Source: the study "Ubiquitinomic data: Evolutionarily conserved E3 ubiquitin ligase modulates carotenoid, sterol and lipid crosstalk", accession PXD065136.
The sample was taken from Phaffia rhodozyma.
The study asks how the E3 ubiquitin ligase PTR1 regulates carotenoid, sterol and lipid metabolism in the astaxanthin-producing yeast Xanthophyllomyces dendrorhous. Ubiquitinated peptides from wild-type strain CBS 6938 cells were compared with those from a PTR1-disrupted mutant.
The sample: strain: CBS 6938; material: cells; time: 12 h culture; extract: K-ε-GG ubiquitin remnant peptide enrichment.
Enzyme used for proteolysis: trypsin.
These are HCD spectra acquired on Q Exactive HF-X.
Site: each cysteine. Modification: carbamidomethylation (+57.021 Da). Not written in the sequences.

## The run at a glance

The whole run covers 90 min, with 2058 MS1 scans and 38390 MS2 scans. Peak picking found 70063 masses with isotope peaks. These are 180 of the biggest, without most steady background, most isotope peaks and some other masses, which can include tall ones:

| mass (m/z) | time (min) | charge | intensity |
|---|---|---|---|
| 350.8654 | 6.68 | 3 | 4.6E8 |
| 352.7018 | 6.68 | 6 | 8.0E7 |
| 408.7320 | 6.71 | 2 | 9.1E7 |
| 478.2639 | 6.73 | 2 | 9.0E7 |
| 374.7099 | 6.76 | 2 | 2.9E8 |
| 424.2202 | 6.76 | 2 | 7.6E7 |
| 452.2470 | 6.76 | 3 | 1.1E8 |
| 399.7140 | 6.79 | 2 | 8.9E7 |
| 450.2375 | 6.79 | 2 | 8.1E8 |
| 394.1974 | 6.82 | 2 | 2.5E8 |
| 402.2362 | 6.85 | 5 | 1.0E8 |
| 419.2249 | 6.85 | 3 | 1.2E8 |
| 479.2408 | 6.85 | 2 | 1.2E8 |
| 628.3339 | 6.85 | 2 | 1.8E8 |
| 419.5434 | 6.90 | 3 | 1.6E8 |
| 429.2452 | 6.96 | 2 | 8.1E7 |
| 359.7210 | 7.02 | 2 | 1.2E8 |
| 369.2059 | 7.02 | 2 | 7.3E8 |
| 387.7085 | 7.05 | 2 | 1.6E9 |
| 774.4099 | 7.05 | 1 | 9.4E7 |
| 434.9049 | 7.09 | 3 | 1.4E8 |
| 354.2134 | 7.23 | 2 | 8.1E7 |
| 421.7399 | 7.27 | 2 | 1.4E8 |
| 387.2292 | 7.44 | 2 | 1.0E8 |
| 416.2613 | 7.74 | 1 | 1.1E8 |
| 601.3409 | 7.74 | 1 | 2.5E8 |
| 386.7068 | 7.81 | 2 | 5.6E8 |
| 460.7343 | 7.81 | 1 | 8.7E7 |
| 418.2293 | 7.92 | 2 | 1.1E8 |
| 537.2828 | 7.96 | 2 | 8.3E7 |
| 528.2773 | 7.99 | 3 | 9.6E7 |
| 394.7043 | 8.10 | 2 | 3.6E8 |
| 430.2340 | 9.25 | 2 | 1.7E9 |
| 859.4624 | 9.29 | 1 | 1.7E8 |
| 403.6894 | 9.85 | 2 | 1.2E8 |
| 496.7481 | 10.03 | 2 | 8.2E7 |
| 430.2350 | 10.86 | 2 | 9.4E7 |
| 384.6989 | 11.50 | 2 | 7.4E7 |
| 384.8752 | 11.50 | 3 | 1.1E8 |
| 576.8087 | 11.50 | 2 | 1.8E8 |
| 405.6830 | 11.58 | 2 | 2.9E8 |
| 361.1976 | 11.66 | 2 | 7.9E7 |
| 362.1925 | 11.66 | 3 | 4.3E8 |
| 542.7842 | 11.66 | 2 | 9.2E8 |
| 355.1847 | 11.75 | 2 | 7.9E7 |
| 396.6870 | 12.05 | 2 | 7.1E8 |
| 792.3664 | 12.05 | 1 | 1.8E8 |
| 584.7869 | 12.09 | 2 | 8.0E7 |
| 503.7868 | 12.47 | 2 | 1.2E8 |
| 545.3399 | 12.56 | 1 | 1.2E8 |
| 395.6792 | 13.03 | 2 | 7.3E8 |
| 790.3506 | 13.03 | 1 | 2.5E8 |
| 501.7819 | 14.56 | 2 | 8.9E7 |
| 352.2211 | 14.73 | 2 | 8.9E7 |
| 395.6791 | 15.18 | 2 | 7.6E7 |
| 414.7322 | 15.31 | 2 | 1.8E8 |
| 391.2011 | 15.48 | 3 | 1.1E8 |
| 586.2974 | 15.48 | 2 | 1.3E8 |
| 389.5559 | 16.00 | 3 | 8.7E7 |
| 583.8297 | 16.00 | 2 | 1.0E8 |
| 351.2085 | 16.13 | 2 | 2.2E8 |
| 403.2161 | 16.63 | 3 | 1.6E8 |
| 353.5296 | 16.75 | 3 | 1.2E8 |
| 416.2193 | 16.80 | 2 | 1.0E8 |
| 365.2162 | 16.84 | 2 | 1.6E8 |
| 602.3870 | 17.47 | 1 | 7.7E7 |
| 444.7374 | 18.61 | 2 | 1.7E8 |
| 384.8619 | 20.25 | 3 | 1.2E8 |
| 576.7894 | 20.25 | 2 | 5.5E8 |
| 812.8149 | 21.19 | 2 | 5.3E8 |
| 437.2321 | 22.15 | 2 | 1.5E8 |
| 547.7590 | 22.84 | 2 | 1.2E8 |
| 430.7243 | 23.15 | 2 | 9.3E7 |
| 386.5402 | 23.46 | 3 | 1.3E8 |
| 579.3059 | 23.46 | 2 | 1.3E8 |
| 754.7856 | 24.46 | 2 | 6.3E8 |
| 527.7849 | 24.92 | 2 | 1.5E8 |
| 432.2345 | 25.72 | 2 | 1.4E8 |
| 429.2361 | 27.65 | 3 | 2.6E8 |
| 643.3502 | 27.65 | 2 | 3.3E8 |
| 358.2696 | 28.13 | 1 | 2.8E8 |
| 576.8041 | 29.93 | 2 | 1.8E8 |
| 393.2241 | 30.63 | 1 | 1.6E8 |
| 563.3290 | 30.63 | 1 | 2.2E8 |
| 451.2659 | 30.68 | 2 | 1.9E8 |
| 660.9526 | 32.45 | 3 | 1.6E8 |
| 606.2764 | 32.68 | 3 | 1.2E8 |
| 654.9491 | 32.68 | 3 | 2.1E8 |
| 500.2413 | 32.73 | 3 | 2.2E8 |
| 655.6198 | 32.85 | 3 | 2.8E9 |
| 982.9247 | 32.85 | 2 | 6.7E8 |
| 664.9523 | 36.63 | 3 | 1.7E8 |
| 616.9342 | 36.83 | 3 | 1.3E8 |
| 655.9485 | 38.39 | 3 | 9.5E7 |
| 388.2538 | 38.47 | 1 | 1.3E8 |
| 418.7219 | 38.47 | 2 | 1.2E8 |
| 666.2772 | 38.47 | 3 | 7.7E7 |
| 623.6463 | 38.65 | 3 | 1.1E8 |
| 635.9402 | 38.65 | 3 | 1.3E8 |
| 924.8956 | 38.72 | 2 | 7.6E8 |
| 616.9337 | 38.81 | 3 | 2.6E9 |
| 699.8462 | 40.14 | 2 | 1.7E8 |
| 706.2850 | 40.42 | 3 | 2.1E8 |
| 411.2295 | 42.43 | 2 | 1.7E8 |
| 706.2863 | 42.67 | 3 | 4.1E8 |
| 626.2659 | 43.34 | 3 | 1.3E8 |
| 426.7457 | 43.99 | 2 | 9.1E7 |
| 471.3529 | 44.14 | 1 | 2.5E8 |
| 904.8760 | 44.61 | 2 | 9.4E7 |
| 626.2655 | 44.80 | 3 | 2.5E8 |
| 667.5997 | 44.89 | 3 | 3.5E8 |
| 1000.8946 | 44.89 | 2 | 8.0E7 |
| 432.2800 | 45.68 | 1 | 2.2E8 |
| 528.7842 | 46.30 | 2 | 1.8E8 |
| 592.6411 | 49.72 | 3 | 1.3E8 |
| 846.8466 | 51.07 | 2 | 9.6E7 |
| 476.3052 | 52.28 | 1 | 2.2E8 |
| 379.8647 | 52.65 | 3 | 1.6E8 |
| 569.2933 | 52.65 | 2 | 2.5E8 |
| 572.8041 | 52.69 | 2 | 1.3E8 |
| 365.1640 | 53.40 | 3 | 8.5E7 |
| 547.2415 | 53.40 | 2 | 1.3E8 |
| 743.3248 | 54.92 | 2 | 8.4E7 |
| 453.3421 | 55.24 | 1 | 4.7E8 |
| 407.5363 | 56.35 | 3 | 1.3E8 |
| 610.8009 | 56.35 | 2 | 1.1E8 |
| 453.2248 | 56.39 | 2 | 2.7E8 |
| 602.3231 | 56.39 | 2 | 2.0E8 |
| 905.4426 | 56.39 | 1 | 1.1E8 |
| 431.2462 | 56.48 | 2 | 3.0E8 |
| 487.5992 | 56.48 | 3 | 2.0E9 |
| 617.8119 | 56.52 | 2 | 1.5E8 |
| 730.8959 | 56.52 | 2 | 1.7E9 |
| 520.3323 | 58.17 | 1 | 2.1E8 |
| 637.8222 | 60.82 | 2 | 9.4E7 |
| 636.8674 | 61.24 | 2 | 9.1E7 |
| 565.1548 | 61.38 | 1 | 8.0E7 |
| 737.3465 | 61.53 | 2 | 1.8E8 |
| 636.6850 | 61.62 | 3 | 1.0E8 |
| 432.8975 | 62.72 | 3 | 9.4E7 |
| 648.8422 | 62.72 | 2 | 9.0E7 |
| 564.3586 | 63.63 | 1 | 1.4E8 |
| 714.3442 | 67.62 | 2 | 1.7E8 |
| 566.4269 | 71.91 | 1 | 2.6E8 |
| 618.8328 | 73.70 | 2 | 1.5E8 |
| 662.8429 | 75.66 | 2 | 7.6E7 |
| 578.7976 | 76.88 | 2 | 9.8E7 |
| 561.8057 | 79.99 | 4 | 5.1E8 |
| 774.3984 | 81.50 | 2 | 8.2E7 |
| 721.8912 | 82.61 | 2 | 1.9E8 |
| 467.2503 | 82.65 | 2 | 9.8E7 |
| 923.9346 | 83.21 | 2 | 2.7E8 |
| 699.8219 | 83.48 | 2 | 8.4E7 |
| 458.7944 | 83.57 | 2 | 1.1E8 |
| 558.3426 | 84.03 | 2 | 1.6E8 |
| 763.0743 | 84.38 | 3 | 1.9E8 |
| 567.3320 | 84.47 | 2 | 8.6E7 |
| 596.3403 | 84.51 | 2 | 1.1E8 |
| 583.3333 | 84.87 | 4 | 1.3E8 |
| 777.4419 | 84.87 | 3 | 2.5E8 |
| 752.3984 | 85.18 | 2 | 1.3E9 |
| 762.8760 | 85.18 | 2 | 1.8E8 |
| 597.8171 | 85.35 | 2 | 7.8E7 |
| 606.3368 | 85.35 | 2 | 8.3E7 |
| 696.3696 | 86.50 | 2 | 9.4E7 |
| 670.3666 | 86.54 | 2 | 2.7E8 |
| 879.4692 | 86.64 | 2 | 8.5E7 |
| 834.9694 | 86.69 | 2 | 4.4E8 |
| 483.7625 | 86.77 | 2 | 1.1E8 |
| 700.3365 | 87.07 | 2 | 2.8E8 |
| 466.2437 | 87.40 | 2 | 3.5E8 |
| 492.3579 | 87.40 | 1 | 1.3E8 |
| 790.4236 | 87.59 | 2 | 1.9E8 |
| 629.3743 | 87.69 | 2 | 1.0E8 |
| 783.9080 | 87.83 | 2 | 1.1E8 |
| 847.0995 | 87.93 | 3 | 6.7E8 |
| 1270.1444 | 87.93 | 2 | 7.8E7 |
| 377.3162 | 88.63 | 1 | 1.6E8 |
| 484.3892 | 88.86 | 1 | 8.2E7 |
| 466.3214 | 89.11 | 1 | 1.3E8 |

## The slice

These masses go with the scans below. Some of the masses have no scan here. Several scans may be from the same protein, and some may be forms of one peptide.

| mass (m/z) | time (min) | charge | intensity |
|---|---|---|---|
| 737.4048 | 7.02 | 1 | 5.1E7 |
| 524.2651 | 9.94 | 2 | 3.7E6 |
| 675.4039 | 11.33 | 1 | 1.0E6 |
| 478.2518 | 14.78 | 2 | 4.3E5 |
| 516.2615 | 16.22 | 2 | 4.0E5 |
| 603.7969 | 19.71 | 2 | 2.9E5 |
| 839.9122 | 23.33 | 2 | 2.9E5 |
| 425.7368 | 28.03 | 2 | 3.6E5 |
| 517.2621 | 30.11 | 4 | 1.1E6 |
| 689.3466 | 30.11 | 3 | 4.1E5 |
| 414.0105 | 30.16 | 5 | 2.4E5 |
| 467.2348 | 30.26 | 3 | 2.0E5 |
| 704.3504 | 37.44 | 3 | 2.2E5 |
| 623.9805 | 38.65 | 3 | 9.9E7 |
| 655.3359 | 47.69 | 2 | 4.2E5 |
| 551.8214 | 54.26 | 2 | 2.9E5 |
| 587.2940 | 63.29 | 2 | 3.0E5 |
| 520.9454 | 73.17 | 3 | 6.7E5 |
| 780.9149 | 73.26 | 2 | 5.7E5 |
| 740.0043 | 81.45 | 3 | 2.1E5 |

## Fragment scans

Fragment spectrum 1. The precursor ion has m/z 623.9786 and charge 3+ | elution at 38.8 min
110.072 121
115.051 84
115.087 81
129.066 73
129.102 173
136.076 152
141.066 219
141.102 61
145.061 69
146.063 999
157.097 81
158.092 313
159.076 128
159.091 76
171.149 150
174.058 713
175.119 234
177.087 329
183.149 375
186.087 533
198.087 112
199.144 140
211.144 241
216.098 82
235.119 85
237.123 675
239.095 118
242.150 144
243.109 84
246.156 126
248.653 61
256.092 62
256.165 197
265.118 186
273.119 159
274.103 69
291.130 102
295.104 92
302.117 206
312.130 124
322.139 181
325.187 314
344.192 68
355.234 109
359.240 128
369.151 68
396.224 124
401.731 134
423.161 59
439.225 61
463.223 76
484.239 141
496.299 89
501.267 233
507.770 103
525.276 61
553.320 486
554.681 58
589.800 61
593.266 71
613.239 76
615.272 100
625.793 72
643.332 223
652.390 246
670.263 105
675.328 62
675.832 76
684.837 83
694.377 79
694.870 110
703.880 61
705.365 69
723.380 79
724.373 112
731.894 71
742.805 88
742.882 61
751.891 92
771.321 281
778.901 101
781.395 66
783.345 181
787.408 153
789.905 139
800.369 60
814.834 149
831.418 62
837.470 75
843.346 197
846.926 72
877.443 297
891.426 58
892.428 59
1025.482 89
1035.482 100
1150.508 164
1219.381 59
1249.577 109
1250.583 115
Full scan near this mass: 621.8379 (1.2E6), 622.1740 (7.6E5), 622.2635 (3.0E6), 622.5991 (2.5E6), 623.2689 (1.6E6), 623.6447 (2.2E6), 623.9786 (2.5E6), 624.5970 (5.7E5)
Match: TYGVVVVDGSGEK(gg)SSGGR with an M+2 precursor - 0.98
Source protein: Permease of the major facilitator superfamily (A0A0F7SV39, Phaffia rhodozyma)
Annotated peaks:
237.123 a2
158.092 y1-NH3
175.119 y1
265.118 b2
322.139 b3
1150.508 y11
136.076 Y immonium
1250.583 y12 isotope
1249.577 y12
1035.482 y10
463.223 y5
705.365 y6
892.428 y8 isotope
891.426 y8

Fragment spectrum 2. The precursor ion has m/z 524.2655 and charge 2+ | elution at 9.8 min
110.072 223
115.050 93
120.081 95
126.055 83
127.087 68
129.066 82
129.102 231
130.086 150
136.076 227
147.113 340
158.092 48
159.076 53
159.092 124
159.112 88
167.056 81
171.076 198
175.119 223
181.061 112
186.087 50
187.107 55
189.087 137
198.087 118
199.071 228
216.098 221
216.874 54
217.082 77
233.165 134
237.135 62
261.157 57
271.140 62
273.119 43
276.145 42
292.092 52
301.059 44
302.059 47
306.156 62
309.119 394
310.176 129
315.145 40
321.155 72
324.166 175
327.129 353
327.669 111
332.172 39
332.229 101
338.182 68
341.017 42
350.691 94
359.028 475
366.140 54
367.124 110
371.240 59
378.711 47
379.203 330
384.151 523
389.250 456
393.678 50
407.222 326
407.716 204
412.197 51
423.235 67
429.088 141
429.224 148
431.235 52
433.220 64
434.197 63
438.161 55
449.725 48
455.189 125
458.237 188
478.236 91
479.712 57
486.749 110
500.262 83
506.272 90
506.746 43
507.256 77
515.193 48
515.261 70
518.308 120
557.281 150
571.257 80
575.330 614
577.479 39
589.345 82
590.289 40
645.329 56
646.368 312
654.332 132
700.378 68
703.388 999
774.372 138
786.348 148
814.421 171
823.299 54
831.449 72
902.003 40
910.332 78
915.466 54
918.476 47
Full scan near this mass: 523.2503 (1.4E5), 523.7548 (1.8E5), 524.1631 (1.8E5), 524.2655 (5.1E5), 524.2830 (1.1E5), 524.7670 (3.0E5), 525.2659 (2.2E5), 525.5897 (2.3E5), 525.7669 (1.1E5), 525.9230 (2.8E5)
Match: ESQGAWK(gg)K - 0.99
Source protein: Permease of the major facilitator superfamily (A0A0F7SV39, Phaffia rhodozyma)
Annotated peaks:
703.388 y5
575.330 y3
384.151 b4-H2O
389.250 y2
327.129 b3-H2O
147.113 y1
646.368 y4
129.102 y1-H2O
199.071 b2-H2O
407.716 y6-NH3^2
814.421 y6-NH3
130.086 y1-NH3
557.281 int(GAWK(gg))
189.087 a2
455.189 b5-H2O
159.092 W immonium
500.262 int(AWK(gg))
217.082 b2
831.449 y6
515.261 prec-H2O^2
371.240 y2-H2O
918.476 y7
273.119 int(SQG)
315.145 int(GAW)

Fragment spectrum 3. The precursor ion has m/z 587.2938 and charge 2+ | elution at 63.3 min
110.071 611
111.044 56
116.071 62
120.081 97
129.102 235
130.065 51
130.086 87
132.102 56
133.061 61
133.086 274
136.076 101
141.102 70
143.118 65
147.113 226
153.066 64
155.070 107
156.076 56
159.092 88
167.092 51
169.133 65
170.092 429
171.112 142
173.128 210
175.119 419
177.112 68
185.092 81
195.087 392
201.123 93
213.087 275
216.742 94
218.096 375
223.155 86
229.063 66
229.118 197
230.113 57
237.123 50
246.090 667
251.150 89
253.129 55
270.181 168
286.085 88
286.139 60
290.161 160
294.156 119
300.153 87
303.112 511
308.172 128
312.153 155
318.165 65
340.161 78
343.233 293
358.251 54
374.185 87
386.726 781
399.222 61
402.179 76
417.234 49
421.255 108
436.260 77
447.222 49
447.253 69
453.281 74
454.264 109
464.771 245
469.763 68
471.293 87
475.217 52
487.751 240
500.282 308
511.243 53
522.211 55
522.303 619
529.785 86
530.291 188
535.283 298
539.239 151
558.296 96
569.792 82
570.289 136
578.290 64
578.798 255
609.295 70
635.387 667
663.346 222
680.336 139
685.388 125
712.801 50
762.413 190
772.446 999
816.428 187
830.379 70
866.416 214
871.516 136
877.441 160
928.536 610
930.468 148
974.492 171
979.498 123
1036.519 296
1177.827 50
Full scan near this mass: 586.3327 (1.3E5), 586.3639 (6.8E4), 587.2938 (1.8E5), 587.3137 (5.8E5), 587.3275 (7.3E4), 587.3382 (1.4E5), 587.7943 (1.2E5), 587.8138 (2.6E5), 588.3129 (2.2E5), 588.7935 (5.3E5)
Match: HGLWAFGTER - 0.99
Source protein: WD40 repeat protein (A0A0F7SHD7, Phaffia rhodozyma)
Annotated peaks:
110.071 H immonium
175.119 y1
195.087 b2
1036.519 y9
866.416 y7
290.161 b3-H2O
680.336 y6
308.172 b3
979.498 y8
120.081 F immonium
159.092 W immonium
609.295 y5
578.290 prec-H2O^2
167.092 a2

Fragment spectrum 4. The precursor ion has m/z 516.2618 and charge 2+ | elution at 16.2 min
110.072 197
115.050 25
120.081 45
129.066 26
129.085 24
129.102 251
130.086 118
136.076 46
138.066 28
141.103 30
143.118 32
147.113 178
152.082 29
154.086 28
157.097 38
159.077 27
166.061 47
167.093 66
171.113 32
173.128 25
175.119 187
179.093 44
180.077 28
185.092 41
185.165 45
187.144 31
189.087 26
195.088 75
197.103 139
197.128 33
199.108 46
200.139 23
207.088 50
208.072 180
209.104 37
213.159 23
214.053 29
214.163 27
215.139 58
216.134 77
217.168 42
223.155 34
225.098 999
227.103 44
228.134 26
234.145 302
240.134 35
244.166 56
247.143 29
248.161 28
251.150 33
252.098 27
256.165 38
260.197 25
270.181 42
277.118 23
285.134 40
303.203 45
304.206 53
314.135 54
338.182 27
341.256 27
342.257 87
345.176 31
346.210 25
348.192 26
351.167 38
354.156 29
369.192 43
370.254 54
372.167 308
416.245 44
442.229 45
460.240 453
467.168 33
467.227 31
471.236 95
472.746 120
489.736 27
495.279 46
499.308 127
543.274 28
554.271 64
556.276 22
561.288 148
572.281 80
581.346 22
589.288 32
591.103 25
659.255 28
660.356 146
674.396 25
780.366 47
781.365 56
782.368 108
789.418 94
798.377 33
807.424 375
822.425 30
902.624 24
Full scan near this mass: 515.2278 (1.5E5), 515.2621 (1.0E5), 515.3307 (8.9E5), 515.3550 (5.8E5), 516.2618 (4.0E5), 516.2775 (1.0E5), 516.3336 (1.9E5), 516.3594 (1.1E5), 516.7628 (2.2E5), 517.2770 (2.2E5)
Match: SHFVTPESK - 0.99
Source protein: Atp-dependent peptidase (A0A0F7SUQ3, Phaffia rhodozyma)
Annotated peaks:
225.098 b2
460.240 y4
807.424 y7
372.167 b3
234.145 y2
129.102 y1-H2O
110.072 H immonium
147.113 y1
561.288 y5
660.356 y6
197.103 a2
472.746 y8^2
130.086 y1-NH3
471.236 b4
789.418 y7-H2O
572.281 b5
216.134 y2-H2O
554.271 b5-H2O
314.135 int(PES)
207.088 b2-H2O
780.366 b7-H2O
199.108 int(TP)
442.229 y4-H2O
120.081 F immonium
227.103 int(PE)
285.134 int(HF)
798.377 b7
171.113 int(TP-CO)
345.176 y3-H2O
247.143 int(FV)
354.156 b3-H2O
543.274 y5-H2O
348.192 int(FVT)

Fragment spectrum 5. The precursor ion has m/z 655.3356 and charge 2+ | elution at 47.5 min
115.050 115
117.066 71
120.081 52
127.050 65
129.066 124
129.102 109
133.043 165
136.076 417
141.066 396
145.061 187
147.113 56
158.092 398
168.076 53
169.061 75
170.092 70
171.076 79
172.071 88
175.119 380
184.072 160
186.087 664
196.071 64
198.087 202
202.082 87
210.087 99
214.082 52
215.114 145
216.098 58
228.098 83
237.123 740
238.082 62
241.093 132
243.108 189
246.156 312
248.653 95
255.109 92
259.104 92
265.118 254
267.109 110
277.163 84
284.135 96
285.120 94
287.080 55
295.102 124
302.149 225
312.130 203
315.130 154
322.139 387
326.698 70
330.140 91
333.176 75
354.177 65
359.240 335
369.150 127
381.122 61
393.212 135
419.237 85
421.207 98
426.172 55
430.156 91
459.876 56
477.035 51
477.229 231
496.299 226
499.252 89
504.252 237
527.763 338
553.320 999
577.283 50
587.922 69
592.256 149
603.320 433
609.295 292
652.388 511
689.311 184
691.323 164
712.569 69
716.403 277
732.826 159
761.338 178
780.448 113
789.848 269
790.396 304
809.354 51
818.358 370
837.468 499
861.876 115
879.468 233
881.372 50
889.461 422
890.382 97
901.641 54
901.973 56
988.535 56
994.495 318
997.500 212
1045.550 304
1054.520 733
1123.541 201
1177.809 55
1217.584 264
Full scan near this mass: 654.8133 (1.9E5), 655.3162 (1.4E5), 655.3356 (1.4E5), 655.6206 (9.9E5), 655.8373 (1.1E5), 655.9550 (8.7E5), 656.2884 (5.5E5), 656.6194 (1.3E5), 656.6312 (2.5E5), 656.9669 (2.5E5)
Match: TYGVVVVDGSGEK - 0.99
Source protein: Permease of the major facilitator superfamily (A0A0F7SV39, Phaffia rhodozyma)
Annotated peaks:
237.123 a2
889.461 y9
136.076 Y immonium
322.139 b3
1045.550 y11
790.396 y8
265.118 b2
477.229 y5
691.323 y7
592.256 y6
393.212 a4
129.102 y1-H2O
421.207 b4
333.176 y3
988.535 y10
147.113 y1
Looks chimeric with: GGAGSGGGSCYGCGQVGHLAR/3 at m/z 655.62, with b2 115.050, y1 175.119, b3 186.087, b4 243.108, y2 246.156, b5 330.140, y3 359.240, y4 496.299, y5 553.320, y6 652.388, y7 780.448, y8 837.468, y9 997.500, y10 1054.520, y11 1217.584

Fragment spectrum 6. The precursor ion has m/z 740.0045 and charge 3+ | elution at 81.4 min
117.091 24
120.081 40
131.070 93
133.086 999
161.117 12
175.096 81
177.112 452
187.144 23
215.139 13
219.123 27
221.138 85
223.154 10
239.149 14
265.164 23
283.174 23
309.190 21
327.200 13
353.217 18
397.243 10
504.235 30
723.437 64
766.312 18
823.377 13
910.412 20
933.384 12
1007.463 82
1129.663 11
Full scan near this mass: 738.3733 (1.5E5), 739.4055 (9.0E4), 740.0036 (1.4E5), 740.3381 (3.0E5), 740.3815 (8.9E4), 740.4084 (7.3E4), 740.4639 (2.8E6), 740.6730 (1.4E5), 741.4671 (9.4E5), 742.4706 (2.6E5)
Match: TLSGGGMEMSFIPSSSSSSGPSK - 0.60
Source protein: WD40 repeat protein (A0A0F7SHD7, Phaffia rhodozyma), if the peptide is right
Annotated peaks:
1007.463 y11
120.081 F immonium
504.235 y11^2
187.144 a2
910.412 y10
823.377 y9
215.139 b2
933.384 b10-H2O

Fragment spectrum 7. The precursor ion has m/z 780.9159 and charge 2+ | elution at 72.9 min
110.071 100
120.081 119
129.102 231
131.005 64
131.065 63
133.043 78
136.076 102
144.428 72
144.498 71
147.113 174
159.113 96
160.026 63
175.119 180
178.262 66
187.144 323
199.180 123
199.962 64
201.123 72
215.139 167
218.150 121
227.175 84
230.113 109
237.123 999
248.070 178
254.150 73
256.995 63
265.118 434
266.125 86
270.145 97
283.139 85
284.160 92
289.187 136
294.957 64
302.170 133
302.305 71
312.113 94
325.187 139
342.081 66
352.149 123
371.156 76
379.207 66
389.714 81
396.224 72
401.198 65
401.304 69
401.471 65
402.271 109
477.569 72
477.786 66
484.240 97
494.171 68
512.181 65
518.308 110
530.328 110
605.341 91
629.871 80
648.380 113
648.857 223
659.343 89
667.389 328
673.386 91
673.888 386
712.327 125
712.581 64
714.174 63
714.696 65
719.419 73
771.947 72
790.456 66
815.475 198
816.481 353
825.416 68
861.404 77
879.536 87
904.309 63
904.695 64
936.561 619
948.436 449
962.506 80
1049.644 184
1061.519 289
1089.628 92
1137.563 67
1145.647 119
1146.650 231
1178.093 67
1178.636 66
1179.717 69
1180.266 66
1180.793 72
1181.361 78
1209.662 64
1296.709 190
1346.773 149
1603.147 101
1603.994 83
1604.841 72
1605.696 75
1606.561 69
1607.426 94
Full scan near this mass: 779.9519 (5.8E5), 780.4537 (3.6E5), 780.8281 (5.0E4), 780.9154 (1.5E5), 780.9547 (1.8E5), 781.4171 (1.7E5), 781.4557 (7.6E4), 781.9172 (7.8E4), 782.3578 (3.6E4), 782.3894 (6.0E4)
Match: TYSCLGVIHQLAAK - 0.99
Source protein: Histidine kinase (A0A0F7SWD7, Phaffia rhodozyma)
Annotated peaks:
237.123 a2
936.561 y9
265.118 b2
667.389 y6
129.102 y1-H2O
648.857 y12^2
1296.709 y12
1049.644 y10
147.113 y1
289.187 y3
352.149 b3
218.150 y2
530.328 y5
402.271 y4
136.076 Y immonium
110.071 H immonium
605.341 y11^2
879.536 y8
133.043 C(cam) immonium
201.123 y2-NH3
494.171 b4-H2O
379.207 int(IHQ)
512.181 b4

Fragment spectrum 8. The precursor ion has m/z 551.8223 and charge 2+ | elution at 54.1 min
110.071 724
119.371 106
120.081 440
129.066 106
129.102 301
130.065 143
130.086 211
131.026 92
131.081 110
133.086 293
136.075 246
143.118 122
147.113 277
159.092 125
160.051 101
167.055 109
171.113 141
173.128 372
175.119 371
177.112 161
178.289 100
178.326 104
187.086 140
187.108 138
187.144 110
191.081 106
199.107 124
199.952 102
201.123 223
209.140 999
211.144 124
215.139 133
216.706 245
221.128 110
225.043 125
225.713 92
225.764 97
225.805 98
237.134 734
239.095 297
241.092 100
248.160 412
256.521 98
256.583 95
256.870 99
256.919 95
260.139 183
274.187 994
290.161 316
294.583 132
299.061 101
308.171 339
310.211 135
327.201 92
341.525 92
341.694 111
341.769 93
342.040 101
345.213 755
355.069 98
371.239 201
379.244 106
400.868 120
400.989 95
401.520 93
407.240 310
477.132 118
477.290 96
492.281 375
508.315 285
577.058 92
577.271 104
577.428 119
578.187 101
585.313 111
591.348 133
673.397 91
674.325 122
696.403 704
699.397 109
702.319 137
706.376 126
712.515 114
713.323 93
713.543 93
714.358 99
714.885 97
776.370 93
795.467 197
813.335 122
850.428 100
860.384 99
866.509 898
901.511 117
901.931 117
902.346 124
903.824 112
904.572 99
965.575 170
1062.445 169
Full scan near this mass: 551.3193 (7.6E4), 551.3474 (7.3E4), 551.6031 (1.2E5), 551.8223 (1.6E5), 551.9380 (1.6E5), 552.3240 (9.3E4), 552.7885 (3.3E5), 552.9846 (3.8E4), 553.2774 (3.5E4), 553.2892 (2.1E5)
Match: HVAVPLPDVR - 0.99
Source protein: Atp-dependent peptidase (A0A0F7SUQ3, Phaffia rhodozyma)
Annotated peaks:
209.140 a2
274.187 y2
866.509 y8
237.134 b2
110.071 H immonium
696.403 y6
175.119 y1
308.171 b3
290.161 b3-H2O
407.240 b4
795.467 y7
965.575 y9
310.211 int(VPL)
379.244 a4

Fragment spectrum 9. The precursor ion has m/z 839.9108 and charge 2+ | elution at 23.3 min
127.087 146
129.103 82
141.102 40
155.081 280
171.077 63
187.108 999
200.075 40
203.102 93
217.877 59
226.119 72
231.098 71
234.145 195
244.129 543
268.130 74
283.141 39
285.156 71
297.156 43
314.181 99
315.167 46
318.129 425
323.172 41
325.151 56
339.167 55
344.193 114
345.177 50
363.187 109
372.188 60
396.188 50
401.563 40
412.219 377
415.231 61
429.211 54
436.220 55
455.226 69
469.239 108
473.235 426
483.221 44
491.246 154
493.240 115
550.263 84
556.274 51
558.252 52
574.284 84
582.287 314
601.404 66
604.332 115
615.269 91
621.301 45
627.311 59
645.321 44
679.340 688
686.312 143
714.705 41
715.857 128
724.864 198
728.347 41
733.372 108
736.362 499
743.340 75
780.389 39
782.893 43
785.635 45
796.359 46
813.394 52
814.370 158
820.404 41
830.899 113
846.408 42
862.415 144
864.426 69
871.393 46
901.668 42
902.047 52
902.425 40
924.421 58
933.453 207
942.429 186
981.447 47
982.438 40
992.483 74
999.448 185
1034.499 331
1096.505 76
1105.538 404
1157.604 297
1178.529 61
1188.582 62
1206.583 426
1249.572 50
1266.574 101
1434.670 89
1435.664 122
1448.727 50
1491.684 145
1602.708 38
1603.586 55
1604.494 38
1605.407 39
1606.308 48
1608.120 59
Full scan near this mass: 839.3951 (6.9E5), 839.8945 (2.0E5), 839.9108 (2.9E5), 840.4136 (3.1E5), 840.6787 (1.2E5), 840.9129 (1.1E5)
Match: TEK(gg)TATAEEIQESK - 0.99
Source protein: Permease of the major facilitator superfamily (A0A0F7SV39, Phaffia rhodozyma)
Annotated peaks:
244.129 int(ATA)
1206.583 y11
473.235 b3
1105.538 y10
1034.499 y9
933.453 y8
724.864 y12^2
234.145 y2
491.246 y4
862.415 y7
715.857 y12-H2O^2
604.332 y5
830.899 prec-H2O^2
363.187 y3
733.372 y6
203.102 a2
574.284 b4
129.103 y1-H2O
226.119 int(ATA-H2O)
231.098 b2
455.226 b3-H2O
1188.582 b10
415.231 int(K(gg)TA)
627.311 b5-H2O
556.274 b4-H2O
345.177 y3-H2O
1448.727 y12
645.321 b5
780.389 y13-H2O^2

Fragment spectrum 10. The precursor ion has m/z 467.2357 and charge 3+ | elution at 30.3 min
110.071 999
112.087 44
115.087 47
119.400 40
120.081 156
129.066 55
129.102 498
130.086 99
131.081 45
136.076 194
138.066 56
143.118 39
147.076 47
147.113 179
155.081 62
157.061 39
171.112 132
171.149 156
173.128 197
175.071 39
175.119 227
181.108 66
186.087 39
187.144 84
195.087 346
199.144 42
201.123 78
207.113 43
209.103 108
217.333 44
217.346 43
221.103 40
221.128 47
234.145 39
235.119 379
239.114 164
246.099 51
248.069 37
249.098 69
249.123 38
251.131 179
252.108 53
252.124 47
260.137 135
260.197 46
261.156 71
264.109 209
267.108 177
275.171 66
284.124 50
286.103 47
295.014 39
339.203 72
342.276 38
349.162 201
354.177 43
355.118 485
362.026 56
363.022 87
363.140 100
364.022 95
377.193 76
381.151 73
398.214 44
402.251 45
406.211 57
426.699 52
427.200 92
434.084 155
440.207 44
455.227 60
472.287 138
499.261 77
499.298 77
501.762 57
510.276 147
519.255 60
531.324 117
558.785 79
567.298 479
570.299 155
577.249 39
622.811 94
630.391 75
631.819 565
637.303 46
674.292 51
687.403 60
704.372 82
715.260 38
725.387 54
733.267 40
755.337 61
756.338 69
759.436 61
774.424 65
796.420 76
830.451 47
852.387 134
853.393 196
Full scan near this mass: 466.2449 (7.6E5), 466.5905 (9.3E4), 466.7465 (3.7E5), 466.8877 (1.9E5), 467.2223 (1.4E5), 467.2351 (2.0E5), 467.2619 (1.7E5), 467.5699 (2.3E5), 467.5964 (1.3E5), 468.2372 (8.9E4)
Match: HENPMYRPSLR - 0.80
Source protein: WD40 repeat protein (A0A0F7SHD7, Phaffia rhodozyma), if the peptide is right
Annotated peaks:
110.071 H immonium
631.819 y10^2
567.298 y9^2
175.119 y1
136.076 Y immonium
267.108 b2
239.114 a2
510.276 y8^2
472.287 y4
363.140 b3-H2O
622.811 y10-H2O^2
558.785 y9-NH3^2
381.151 b3
249.098 b2-H2O
774.424 y6-NH3
501.762 y8-NH3^2
112.087 R-NH3 immonium

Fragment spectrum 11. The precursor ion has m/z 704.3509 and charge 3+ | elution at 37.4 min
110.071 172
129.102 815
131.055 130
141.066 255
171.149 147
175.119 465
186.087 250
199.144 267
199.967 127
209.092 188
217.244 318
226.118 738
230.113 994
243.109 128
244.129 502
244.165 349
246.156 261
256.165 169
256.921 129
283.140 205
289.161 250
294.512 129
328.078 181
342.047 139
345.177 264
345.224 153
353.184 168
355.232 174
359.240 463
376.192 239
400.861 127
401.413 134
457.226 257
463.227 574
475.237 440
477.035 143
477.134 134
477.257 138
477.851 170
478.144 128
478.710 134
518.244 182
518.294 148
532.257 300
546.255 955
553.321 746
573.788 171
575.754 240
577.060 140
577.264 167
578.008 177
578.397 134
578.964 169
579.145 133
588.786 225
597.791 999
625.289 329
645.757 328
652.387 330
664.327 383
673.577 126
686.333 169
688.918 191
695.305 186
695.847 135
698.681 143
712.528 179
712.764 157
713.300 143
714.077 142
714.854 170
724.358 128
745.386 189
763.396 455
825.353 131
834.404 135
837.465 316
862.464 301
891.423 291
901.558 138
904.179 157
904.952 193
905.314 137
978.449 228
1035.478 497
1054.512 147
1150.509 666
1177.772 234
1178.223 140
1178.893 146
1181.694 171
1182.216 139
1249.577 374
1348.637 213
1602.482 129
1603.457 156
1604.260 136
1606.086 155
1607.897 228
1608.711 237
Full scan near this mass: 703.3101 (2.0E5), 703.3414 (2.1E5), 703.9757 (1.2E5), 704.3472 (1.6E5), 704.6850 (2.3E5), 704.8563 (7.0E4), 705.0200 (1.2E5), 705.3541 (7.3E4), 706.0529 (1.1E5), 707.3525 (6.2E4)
Match: DKTYGVVVVDGSGEK(gg)SSGGR - 0.99
Source protein: Permease of the major facilitator superfamily (A0A0F7SV39, Phaffia rhodozyma)
Annotated peaks:
226.118 b2-H2O
1150.509 y11
463.227 y5
244.129 b2
1035.478 y10
175.119 y1
763.396 b7
664.327 b6
1249.577 y12
625.289 y12^2
862.464 b8
891.423 y8
345.177 b3
289.161 y3
575.754 y11^2
376.192 y4
978.449 y9
1348.637 y13
745.386 b7-H2O
518.244 y10^2
355.232 int(GVVV)
256.165 int(GVV)
353.184 y6^2
698.681 prec-NH3^3
834.404 y7
724.358 y14^2

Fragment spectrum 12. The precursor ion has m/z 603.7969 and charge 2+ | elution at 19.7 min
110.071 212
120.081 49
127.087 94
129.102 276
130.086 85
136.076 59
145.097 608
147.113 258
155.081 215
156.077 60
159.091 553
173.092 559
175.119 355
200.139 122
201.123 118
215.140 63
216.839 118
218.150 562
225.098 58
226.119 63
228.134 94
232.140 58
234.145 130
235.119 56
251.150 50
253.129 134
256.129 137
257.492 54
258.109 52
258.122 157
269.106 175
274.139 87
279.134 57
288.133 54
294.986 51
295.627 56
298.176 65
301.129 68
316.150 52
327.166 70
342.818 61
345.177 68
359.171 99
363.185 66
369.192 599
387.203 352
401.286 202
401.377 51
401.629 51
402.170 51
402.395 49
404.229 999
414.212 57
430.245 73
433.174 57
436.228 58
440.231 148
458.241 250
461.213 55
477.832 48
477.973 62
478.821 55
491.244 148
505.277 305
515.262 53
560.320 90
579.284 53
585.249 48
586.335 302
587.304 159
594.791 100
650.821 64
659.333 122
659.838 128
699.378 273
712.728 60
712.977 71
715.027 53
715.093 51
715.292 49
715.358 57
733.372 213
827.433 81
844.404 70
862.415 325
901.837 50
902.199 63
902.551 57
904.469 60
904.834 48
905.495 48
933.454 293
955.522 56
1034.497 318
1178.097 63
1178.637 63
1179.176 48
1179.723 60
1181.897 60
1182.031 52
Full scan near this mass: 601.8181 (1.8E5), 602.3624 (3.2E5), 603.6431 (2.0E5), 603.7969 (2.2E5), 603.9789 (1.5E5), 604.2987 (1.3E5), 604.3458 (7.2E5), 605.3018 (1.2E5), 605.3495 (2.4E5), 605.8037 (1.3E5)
Compared with scan 9, the neutral mass is about 472.23 Da lighter. Recurring here: that scan's y2, y3, y4, y6, y7, y8 and y9. Moved by the same mass: that scan's b5 to 173.092 (b2 here).
Match: TATAEEIQESK - 0.99
Source protein: Permease of the major facilitator superfamily (A0A0F7SV39, Phaffia rhodozyma)
Annotated peaks:
145.097 a2
173.092 b2
862.415 y7
1034.497 y9
933.454 y8
129.102 y1-H2O
147.113 y1
155.081 b2-H2O
733.372 y6
587.304 y5-NH3
491.244 y4
256.129 b3-H2O
234.145 y2
594.791 prec-H2O^2
274.139 b3
130.086 y1-NH3
327.166 b4-H2O
844.404 b8
345.177 b4
363.185 y3
715.358 y6-H2O
585.249 b6-H2O

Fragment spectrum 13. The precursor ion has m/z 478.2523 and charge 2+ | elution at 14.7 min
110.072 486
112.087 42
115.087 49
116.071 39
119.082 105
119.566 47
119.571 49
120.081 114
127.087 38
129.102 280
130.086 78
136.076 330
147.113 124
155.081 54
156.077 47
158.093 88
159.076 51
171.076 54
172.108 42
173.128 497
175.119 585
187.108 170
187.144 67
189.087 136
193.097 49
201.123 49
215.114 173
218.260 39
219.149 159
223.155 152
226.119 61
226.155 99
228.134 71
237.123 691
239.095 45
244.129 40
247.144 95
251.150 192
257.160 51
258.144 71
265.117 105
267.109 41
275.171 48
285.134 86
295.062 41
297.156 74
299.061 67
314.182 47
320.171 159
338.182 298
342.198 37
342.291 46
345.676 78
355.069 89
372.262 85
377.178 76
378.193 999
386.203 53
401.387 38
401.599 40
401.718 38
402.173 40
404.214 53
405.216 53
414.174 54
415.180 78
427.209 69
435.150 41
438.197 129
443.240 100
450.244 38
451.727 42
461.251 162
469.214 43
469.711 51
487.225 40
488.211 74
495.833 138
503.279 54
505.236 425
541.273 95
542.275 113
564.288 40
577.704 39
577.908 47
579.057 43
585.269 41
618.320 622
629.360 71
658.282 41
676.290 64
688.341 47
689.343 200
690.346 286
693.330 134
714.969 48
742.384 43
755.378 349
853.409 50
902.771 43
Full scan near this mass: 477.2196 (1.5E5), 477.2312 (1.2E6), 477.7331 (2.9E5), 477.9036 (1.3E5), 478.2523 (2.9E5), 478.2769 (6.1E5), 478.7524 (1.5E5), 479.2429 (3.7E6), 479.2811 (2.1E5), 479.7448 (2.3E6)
Match: SIHLQSDR - 0.98
Source protein: WD40 repeat protein (A0A0F7SHD7, Phaffia rhodozyma)
Annotated peaks:
378.193 y6^2
618.320 y5
175.119 y1
173.128 a2
110.072 H immonium
505.236 y4
755.378 y6
338.182 b3
320.171 b3-H2O
158.093 y1-NH3
377.178 y3
488.211 y4-NH3
201.123 b2
112.087 R-NH3 immonium
487.225 y4-H2O

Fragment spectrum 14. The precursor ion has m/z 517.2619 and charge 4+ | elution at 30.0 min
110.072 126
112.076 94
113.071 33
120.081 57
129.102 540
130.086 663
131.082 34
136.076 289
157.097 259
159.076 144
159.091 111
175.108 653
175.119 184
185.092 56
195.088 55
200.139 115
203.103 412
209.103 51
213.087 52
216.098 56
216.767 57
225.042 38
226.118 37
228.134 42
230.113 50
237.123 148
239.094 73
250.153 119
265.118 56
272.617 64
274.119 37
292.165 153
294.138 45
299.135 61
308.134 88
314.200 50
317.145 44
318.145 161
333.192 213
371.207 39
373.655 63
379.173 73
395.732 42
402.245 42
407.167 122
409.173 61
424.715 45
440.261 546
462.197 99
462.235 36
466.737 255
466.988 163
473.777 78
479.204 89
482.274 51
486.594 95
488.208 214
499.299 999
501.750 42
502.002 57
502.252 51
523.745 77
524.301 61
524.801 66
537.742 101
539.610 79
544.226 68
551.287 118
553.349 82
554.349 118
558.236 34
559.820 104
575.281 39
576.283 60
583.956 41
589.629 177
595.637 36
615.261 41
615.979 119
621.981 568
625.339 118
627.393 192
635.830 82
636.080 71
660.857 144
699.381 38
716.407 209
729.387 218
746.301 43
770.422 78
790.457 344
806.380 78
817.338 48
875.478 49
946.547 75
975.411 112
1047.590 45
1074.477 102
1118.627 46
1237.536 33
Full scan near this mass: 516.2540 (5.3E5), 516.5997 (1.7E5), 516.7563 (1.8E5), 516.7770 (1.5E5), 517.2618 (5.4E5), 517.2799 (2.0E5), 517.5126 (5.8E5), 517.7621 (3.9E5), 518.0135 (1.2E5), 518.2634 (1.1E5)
Match: TTPDGHHAMATGVYKPQVR - 0.99
Source protein: WD40 repeat protein (A0A0F7SHD7, Phaffia rhodozyma)
Annotated peaks:
499.299 y4
175.108 a2
621.981 y17^3
129.102 int(GV-CO)
203.103 b2
790.457 y6
136.076 Y immonium
157.097 int(GV)
466.737 y17^4
729.387 y13^2
627.393 y5
175.119 y1
589.629 y16^3
466.988 y17^4 isotope
292.165 int(YK)
660.857 y12^2
110.072 H immonium
407.167 int(PDGH)
250.153 y4^2
551.287 y15^3
625.339 y11^2
200.139 int(QV-CO)
559.820 y10^2
486.594 y13^3
473.777 y8^2
946.547 y8
544.226 int(PDGHH)
524.801 y9^2 isotope
524.301 y9^2
185.092 b2-H2O
195.088 int(GH)
213.087 int(PD)
209.103 int(HA)
482.274 y4-NH3
314.200 y5^2
230.113 int(ATG)
1118.627 y10
1047.590 y9
228.134 int(QV)
402.245 y3
395.732 y6^2
615.261 int(PDGHHA)
226.118 int(PQ)
Looks chimeric with: TGGTYIPPAR/2 at m/z 516.78, with b2 159.076, b3 216.098, b4 317.145, y4 440.261, y5 553.349, y6 716.407

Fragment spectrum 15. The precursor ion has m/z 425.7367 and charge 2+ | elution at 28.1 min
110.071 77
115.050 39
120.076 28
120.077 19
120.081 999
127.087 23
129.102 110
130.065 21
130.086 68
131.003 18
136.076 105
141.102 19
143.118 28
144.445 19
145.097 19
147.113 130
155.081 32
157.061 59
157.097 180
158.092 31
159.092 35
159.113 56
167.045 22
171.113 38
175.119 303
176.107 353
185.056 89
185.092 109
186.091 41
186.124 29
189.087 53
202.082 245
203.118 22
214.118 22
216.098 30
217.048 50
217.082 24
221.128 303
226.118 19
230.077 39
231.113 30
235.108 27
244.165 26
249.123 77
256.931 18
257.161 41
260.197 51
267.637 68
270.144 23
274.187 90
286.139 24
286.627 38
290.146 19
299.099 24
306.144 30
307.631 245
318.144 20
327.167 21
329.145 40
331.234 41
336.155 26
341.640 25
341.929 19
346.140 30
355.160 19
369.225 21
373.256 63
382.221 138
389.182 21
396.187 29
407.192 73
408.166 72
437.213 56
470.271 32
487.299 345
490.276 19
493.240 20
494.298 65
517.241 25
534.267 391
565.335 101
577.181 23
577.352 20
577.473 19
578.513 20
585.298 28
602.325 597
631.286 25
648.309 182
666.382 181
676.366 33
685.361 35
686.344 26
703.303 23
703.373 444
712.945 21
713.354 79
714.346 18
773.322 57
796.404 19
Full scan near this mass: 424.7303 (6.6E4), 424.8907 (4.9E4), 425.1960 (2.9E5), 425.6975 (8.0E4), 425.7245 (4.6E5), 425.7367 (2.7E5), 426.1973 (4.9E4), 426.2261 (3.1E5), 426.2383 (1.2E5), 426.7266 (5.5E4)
Match: SPTAYAIK - 0.90
Source protein: WD40 repeat protein (A0A0F7SHD7, Phaffia rhodozyma)
Annotated peaks:
666.382 y6
157.097 a2
382.221 y7^2
147.113 y1
129.102 y1-H2O
185.092 b2
136.076 Y immonium
565.335 y5
130.086 y1-NH3
494.298 y4
260.197 y2
331.234 y3
286.139 b3

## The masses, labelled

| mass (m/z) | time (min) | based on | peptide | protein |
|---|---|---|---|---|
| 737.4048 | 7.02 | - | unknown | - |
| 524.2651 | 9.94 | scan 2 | ESQGAWK(gg)K | Permease of the major facilitator superfamily (A0A0F7SV39) |
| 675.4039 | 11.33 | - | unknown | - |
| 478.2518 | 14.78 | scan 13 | SIHLQSDR | WD40 repeat protein (A0A0F7SHD7) |
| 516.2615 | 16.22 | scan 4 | SHFVTPESK | Atp-dependent peptidase (A0A0F7SUQ3) |
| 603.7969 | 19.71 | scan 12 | TATAEEIQESK | Permease of the major facilitator superfamily (A0A0F7SV39) |
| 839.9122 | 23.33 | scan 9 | TEK(gg)TATAEEIQESK | Permease of the major facilitator superfamily (A0A0F7SV39) |
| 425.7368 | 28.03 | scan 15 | SPTAYAIK | WD40 repeat protein (A0A0F7SHD7) |
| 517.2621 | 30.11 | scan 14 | TTPDGHHAMATGVYKPQVR | WD40 repeat protein (A0A0F7SHD7) |
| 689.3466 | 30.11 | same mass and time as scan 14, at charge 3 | TTPDGHHAMATGVYKPQVR | WD40 repeat protein (A0A0F7SHD7) |
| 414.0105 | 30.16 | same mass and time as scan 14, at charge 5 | TTPDGHHAMATGVYKPQVR | WD40 repeat protein (A0A0F7SHD7) |
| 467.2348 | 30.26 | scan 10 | HENPMYRPSLR (uncertain) | WD40 repeat protein (A0A0F7SHD7), if the peptide is right |
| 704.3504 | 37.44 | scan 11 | DKTYGVVVVDGSGEK(gg)SSGGR | Permease of the major facilitator superfamily (A0A0F7SV39) |
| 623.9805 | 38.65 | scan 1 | TYGVVVVDGSGEK(gg)SSGGR with an M+2 precursor | Permease of the major facilitator superfamily (A0A0F7SV39) |
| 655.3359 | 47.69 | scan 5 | TYGVVVVDGSGEK | Permease of the major facilitator superfamily (A0A0F7SV39) |
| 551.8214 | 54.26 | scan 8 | HVAVPLPDVR | Atp-dependent peptidase (A0A0F7SUQ3) |
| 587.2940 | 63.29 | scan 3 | HGLWAFGTER | WD40 repeat protein (A0A0F7SHD7) |
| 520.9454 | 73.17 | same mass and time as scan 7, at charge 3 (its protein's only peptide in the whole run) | TYSCLGVIHQLAAK | Histidine kinase (A0A0F7SWD7) (rests on one peptide) |
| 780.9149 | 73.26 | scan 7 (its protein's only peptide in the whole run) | TYSCLGVIHQLAAK | Histidine kinase (A0A0F7SWD7) (rests on one peptide) |
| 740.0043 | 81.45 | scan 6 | TLSGGGMEMSFIPSSSSSSGPSK (uncertain) | WD40 repeat protein (A0A0F7SHD7), if the peptide is right |

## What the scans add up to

- Scans 1, 2, 5, 9, 11 and 12: 6 peptides of Permease of the major facilitator superfamily (A0A0F7SV39, Phaffia rhodozyma). These scans cover residues 19-32 and 440-467 of its 501 residues.
- Scans 3, 13, 14 and 15: 4 peptides of WD40 repeat protein (A0A0F7SHD7, Phaffia rhodozyma). These scans cover residues 64-82, 114-121, 194-203 and 280-287 of its 776 residues. Scans 6 and 10 may belong here too.
- Scans 4 and 8: 2 peptides of Atp-dependent peptidase (A0A0F7SUQ3, Phaffia rhodozyma). These scans cover residues 478-487 and 562-570 of its 764 residues.